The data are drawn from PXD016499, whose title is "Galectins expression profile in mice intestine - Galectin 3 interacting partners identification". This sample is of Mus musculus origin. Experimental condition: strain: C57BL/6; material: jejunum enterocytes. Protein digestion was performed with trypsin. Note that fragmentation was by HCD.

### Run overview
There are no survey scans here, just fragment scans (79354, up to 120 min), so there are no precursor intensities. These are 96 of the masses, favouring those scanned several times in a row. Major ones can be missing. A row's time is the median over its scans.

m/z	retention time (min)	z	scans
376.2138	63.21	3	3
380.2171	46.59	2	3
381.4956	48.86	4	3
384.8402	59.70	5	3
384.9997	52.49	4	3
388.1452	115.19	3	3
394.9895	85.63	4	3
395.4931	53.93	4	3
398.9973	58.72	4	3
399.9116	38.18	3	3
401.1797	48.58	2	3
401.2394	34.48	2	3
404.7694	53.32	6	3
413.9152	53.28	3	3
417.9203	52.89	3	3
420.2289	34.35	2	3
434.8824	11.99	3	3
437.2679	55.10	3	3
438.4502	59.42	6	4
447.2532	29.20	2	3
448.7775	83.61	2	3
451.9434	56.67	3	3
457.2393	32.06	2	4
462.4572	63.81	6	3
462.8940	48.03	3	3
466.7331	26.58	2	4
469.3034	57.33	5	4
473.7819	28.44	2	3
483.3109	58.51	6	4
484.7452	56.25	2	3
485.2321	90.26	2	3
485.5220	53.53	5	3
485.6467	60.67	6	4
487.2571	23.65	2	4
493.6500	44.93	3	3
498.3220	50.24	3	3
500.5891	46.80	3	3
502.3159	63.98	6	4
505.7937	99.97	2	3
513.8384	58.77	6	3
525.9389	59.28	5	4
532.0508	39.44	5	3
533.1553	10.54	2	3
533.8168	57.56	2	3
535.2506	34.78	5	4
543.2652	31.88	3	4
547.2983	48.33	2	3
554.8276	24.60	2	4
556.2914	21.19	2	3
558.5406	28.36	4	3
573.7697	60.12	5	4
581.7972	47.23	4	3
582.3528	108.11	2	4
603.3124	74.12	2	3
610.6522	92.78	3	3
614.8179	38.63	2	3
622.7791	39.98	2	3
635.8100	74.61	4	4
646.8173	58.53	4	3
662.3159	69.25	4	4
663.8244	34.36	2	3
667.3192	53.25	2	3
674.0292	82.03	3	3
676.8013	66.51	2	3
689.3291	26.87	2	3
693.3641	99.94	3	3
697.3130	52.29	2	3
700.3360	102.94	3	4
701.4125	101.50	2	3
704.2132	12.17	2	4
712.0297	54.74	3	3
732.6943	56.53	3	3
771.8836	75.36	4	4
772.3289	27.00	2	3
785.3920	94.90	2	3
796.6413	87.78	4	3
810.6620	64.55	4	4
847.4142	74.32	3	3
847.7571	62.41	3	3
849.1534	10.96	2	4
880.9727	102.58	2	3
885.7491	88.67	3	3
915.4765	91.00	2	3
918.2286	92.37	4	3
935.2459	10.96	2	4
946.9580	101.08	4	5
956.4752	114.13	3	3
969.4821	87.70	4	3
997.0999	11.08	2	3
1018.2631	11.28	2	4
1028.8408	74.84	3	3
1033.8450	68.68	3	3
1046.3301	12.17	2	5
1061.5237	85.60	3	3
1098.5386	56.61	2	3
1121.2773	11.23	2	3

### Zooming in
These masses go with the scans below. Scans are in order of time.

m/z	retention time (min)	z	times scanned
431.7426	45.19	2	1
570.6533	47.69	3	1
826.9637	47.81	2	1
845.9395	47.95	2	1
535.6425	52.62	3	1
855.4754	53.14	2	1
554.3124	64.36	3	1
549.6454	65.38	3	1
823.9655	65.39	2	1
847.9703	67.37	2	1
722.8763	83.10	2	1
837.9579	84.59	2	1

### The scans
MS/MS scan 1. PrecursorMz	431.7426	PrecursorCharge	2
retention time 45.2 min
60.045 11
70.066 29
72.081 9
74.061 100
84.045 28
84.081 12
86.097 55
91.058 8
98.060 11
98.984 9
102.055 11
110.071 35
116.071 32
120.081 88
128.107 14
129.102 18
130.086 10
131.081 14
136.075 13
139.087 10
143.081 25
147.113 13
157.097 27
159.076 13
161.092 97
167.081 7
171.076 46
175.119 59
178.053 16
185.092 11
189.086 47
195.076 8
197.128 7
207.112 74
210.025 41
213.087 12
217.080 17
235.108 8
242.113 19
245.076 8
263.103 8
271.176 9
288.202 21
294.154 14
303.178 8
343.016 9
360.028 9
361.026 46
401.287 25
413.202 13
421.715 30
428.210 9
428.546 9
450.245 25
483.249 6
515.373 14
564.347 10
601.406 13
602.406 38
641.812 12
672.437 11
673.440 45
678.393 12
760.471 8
Assigned peaks: y1 at 175.119, y2 at 288.202, y3 at 401.287, y4 at 564.347, y5 at 678.393, b1 at 98.060, b2 at 185.092, y2-NH3 at 271.176, b2-H2O at 167.081, a1 at 70.066, a2 at 157.097, Imm-S at 60.045, Imm-L/I at 86.097, Imm-Y at 136.075
Assignment: [Delta:H(2)C(2)]-ASNYIIR
P(correct): 70%
Lower-ranked matches: nothing close

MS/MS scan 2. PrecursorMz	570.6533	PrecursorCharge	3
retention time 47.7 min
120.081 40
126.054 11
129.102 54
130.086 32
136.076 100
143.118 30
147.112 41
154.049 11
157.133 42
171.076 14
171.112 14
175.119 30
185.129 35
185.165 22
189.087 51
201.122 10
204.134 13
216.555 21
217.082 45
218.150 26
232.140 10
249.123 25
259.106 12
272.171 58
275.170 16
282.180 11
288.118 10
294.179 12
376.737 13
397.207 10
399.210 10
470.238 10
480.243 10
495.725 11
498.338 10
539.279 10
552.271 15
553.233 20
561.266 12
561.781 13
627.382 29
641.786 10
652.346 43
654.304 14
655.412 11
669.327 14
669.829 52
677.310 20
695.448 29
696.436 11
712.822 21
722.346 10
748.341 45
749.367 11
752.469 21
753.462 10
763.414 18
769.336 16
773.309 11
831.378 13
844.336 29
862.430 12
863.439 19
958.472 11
Assigned peaks: none
Assignment: not identified

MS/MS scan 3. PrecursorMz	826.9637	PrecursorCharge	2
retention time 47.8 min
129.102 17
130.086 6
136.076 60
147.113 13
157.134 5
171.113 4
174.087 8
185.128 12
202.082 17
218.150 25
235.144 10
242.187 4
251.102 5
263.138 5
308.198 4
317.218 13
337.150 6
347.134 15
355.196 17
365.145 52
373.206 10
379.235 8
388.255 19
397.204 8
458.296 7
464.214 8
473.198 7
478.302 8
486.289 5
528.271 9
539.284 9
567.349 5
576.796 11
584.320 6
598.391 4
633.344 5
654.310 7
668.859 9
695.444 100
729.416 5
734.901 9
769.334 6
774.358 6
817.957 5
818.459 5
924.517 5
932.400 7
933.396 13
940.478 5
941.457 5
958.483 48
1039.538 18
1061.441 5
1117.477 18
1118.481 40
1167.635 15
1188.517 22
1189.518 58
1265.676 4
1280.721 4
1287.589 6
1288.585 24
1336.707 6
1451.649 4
Assigned peaks: y1 at 147.113, y2 at 218.150, y3 at 317.218, y4 at 388.255, y6 at 598.391, y7 at 695.444, y9 at 924.517, y10 at 1039.538, y11 at 1167.635, y11^2 at 584.320, y12 at 1280.721, y14^2 at 734.901, b2 at 185.128, b4 at 373.206, b5 at 486.289, b7 at 729.416, b9 at 958.483, b10^2 at 528.271, b11^2 at 576.796, b12 at 1265.676, b12^2 at 633.344, b13 at 1336.707, b13^2 at 668.859, y1-H2O at 129.102, y1-NH3 at 130.086, b4-H2O at 355.196, b9-H2O at 940.478, b9-NH3 at 941.457, a2 at 157.134, a5 at 458.296, precursor-H2O^2 at 817.957, AV internal at 171.113, LK internal at 242.187, PPI internal at 308.198, PPIA internal at 379.235, KDND internal at 473.198, PPIAV internal at 478.302, precursor-H2O^2 M+1 at 818.459
Assignment: IASTLKDNDPPIAVAK
P(correct): 99%
Lower-ranked matches: nothing close
Probably mixed in: NSYVAGQYDDAASYK, charge 2, m/z 826.36; its peaks: b2 at 202.082, b3 at 365.145, b4 at 464.214, y5 at 539.284, y6 at 654.310, y7 at 769.334, y8 at 932.400, y10 at 1117.477, y11 at 1188.517, y12 at 1287.589

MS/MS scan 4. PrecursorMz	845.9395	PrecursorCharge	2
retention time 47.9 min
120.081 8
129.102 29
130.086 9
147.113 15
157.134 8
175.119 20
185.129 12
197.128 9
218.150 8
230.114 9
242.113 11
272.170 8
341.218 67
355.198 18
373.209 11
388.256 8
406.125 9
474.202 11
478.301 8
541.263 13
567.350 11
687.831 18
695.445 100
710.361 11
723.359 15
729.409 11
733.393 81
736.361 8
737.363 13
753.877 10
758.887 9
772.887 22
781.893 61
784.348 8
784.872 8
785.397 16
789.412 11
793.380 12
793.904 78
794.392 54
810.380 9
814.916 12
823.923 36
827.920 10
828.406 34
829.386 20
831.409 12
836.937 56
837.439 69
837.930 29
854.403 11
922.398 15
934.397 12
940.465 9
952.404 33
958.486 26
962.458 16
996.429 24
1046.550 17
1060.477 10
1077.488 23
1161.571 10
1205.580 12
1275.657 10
Relative to scan 3, the neutral mass is about 37.95 Da heavier. Shared peaks include that scan's b2, b4, b7, y1, y2, y4 and y7. Moved by the same mass, divided by the ion's charge: scan 3's b9 to 996.429, b13^2 to 687.831, y9 to 962.458, y10 to 1077.488, y11 to 1205.580.
Assigned peaks: y1 at 147.113, y2 at 218.150, y4 at 388.256, y7 at 695.445, y9 at 962.458, y10 at 1077.488, y11 at 1205.580, y13^2 at 710.361, y14^2 at 753.877, b2 at 185.129, b4 at 373.209, b7 at 729.409, b9 at 996.429, b13^2 at 687.831, b14^2 at 737.363, b15^2 at 772.887, y1-H2O at 129.102, y1-NH3 at 130.086, b4-H2O at 355.198, a2 at 157.134, precursor-H2O^2 at 836.937, PPIAV internal at 478.301, precursor-H2O^2 M+1 at 837.439
Assignment: IASTLKDNDPPIAVAK and a calcium ion in place of two protons (+37.947 Da), position not fixed by the fragments
P(correct): 90%
Lower-ranked matches: nothing close

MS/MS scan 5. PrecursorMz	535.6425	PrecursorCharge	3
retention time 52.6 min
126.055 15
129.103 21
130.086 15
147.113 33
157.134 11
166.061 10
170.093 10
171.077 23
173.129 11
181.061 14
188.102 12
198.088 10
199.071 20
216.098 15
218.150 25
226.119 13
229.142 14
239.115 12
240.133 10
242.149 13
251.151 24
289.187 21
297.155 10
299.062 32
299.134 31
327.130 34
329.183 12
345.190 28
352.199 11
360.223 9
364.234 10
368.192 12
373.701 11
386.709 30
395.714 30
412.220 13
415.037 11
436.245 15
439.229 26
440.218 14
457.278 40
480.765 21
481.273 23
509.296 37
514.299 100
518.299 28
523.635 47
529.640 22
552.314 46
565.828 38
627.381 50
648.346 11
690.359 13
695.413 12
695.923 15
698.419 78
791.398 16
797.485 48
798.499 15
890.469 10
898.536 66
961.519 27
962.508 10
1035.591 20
Assigned peaks: y1 at 147.113, y2 at 218.150, y3 at 289.187, y4 at 360.223, y5 at 457.278, y5^2 at 229.142, y6 at 514.299, y7 at 627.381, y8 at 698.419, y9 at 797.485, y10 at 898.536, y11 at 1035.591, y11^2 at 518.299, y15^2 at 695.413, b2 at 216.098, y1-H2O at 129.103, y1-NH3 at 130.086, y11-H2O^2 at 509.296, b2-H2O at 198.088, b2-NH3 at 199.071, b4-NH3 at 327.130, b5-H2O at 439.229, b5-NH3 at 440.218, b6-H2O at 552.314, b7-NH3 at 690.359, b7-H2O^2 at 345.190, b8-NH3 at 791.398, b8-H2O^2 at 395.714, b9-NH3 at 890.469, b10-H2O^2 at 480.765, a2 at 188.102, precursor-H2O^3 at 529.640, GPA internal at 226.119, HT internal at 239.115, PAA internal at 240.133, GAI internal at 242.149, IH internal at 251.151, GPAA internal at 297.155, SGAI internal at 329.183, IHT internal at 352.199, IIH internal at 364.234
Assignment: QSGAIIHTVALGPAAAK
P(correct): 99%
Lower-ranked matches: nothing close

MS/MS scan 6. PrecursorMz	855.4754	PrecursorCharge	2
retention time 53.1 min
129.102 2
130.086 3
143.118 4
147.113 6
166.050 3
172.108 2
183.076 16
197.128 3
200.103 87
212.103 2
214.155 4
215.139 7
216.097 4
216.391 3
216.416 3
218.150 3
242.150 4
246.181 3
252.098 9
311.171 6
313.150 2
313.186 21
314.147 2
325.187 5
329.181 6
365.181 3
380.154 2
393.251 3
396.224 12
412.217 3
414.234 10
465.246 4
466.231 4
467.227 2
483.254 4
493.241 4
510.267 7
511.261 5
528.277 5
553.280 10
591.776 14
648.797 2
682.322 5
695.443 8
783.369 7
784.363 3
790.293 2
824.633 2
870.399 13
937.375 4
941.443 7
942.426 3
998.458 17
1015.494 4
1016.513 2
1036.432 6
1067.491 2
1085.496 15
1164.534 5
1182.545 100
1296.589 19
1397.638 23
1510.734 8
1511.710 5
Assigned peaks: y1 at 147.113, y2 at 218.150, y7 at 695.443, b2 at 242.150, b3 at 329.181, b9 at 1015.494, y1-H2O at 129.102, y1-NH3 at 130.086, y10-H2O^2 at 511.261, b3-H2O at 311.171, b4-H2O at 412.217, a1 at 143.118, a2 at 214.155
Assignment: [Carbamidomethyl]-IASTLKDNDPPIAVAK
P(correct): 40%
Lower-ranked matches: nothing close

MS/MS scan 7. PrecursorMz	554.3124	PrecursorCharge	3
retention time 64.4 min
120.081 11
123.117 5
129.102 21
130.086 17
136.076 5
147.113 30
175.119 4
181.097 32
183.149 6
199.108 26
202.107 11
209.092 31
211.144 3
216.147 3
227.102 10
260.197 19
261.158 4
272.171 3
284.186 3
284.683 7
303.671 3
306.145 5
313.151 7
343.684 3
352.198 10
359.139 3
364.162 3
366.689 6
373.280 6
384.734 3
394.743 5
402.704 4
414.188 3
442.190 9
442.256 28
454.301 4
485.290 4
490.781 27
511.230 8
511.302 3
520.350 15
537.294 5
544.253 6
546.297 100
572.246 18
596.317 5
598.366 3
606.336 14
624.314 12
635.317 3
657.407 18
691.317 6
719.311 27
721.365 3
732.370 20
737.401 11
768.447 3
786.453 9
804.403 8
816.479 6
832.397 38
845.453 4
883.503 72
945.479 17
Assigned peaks: y1 at 147.113, y2 at 261.158, y5 at 635.317, y6 at 732.370, y6^2 at 366.689, y7 at 845.453, b5 at 606.336, b5^2 at 303.671, b6^2 at 352.198, b7 at 816.479, y1-H2O at 129.102, y1-NH3 at 130.086, b6-NH3^2 at 343.684
Assignment: LQHINPLLPTC[Carbamidomethyl]LNK
P(correct): 90%
Lower-ranked matches: nothing close

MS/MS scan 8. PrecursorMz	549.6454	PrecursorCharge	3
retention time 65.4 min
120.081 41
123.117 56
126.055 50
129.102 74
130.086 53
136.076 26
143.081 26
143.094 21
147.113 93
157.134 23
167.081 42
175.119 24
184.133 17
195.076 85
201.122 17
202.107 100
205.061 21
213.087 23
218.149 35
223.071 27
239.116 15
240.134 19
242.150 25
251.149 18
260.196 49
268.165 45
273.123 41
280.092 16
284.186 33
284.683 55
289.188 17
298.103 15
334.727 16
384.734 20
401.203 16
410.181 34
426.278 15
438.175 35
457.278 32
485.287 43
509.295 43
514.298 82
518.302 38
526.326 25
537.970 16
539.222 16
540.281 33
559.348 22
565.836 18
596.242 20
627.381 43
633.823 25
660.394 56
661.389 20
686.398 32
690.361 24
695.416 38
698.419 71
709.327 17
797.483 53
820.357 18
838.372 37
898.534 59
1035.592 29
Compared with scan 5, this peptide measures about 42.01 Da heavier. Recurring here: scan 5's y6, y7, y8, y9, y10, y11, y11^2 and y15^2.
Assigned peaks: y1 at 147.113, y2 at 218.149, y3 at 289.188, y5 at 457.278, y6 at 514.298, y7 at 627.381, y8 at 698.419, y9 at 797.483, y10 at 898.534, y11 at 1035.592, y11^2 at 518.302, y15^2 at 695.416, y1-H2O at 129.102, y1-NH3 at 130.086, y2-NH3 at 201.122, y11-H2O^2 at 509.295, y12-H2O^2 at 565.836, b3-NH3 at 298.103, a1 at 143.081, PAA internal at 240.134, GAI internal at 242.150, LGP internal at 268.165
Assignment: [Acetyl]-QSGAIIHTVALGPAAAK
P(correct): 80%
Lower-ranked matches: nothing close

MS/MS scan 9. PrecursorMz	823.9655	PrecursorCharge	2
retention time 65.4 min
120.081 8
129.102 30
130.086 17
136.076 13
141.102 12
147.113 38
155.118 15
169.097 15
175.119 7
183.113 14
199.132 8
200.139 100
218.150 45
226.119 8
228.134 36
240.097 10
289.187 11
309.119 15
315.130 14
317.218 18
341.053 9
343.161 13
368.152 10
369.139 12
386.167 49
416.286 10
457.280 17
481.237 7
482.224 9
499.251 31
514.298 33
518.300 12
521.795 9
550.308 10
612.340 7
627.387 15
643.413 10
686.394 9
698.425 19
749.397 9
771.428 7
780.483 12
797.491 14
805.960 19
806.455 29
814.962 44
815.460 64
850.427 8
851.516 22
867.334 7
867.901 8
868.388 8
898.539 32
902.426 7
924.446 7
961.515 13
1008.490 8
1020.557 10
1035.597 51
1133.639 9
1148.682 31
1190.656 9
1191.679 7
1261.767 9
Compared with scan 5, the neutral mass is about 42.01 Da heavier. The peaks in common include that scan's y5, y6, y7, y8, y9, y10, y11 and y11^2.
Assigned peaks: y1 at 147.113, y2 at 218.150, y3 at 289.187, y5 at 457.280, y6 at 514.298, y7 at 627.387, y8 at 698.425, y9 at 797.491, y10 at 898.539, y11 at 1035.597, y11^2 at 518.300, y12 at 1148.682, y13 at 1261.767, b3 at 315.130, b4 at 386.167, b5 at 499.251, b6 at 612.340, b7 at 749.397, b8 at 850.427, b10 at 1020.557, b11 at 1133.639, b12 at 1190.656, y1-H2O at 129.102, y1-NH3 at 130.086, y2-H2O at 200.139, b2-H2O at 240.097, b4-H2O at 368.152, b4-NH3 at 369.139, b5-H2O at 481.237, b5-NH3 at 482.224, precursor-H2O^2 at 814.962, precursor-NH3^2 at 815.460, PA-CO internal at 141.102, PA internal at 169.097, GPA internal at 226.119
Assignment: [Acetyl]-QSGAIIHTVALGPAAAK
P(correct): 85%
Lower-ranked matches: nothing close

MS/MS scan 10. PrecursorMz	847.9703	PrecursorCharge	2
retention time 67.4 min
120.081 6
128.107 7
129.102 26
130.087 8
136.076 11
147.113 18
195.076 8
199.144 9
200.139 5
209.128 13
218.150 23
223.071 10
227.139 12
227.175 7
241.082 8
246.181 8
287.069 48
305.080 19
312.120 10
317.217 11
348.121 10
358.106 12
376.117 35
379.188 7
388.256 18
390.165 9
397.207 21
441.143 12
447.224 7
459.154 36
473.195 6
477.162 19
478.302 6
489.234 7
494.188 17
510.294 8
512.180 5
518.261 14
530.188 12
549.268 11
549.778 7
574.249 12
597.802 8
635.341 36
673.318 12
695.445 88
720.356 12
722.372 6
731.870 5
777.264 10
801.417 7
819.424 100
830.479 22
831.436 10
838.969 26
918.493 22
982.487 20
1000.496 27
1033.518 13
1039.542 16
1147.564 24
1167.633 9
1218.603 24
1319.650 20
Relative to scan 3, this peptide measures about 42.01 Da heavier. Recurring here: scan 3's y1, y2, y3, y4, y7, y10 and y11. Shifted by that mass, divided by the ion's charge: that scan's b2 to 227.139, b9 to 1000.496, b11^2 to 597.802.
Assigned peaks: y1 at 147.113, y2 at 218.150, y3 at 317.217, y4 at 388.256, y7 at 695.445, y10 at 1039.542, y11 at 1167.633, b2 at 227.139, b9 at 1000.496, b11^2 at 597.802, y1-H2O at 129.102, y1-NH3 at 130.087, y2-H2O at 200.139, b2-H2O at 209.128, b4-H2O at 397.207, b5-H2O at 510.294, b9-H2O at 982.487, a1 at 128.107, a2 at 199.144, precursor-H2O^2 at 838.969, PPIAV internal at 478.302
Assignment: [Acetyl]-IASTLKDNDPPIAVAK
P(correct): 85%
Lower-ranked matches: nothing close

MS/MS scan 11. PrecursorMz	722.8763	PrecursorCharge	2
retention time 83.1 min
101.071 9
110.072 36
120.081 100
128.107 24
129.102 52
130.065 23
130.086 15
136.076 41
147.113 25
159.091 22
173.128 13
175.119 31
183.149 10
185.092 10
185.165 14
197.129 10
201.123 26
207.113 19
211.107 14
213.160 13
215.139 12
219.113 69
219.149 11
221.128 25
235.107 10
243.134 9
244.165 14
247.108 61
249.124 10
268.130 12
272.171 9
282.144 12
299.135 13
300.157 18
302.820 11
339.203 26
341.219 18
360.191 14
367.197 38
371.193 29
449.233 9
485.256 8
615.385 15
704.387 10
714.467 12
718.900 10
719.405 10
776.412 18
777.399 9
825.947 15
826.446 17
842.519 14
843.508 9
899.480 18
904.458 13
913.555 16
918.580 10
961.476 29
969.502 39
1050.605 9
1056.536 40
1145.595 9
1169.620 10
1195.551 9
Assigned peaks: y1 at 147.113, y8 at 904.458, y9 at 961.476, y11 at 1145.595, b2 at 243.134, b3 at 300.157, b4 at 371.193, y1-H2O at 129.102, y1-NH3 at 130.086, b3-H2O at 282.144, a1 at 128.107, a2 at 215.139
Assignment: [Acetyl]-ISGAIGPC[Carbamidomethyl]VSLNSK
P(correct): 35%
Lower-ranked matches: nothing close

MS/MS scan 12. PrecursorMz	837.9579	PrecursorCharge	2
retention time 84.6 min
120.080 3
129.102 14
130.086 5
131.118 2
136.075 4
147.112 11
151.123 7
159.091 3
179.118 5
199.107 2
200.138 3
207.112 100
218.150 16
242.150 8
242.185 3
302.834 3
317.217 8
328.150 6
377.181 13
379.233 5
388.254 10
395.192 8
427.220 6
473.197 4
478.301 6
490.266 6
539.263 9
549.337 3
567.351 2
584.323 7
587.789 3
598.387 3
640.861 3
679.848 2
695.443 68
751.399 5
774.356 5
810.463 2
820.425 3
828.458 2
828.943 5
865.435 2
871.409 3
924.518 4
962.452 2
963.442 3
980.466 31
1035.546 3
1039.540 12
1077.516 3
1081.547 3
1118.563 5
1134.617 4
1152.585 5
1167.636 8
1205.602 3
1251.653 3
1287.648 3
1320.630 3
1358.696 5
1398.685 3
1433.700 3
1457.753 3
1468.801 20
Assigned peaks: none
Assignment: none found

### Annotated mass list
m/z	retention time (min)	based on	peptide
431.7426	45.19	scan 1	[Delta:H(2)C(2)]-ASNYIIR (uncertain)
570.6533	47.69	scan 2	unknown
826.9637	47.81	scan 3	IASTLKDNDPPIAVAK
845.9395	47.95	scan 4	IASTLKDNDPPIAVAK, carrying a calcium ion in place of two protons (+37.947 Da) at an undetermined site
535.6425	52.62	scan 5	QSGAIIHTVALGPAAAK
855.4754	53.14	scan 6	[Carbamidomethyl]-IASTLKDNDPPIAVAK (only a guess)
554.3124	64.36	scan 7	LQHINPLLPTC[Carbamidomethyl]LNK
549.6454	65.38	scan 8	[Acetyl]-QSGAIIHTVALGPAAAK (uncertain)
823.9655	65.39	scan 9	[Acetyl]-QSGAIIHTVALGPAAAK
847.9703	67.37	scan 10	[Acetyl]-IASTLKDNDPPIAVAK
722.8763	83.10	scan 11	[Acetyl]-ISGAIGPC[Carbamidomethyl]VSLNSK (only a guess)
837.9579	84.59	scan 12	unknown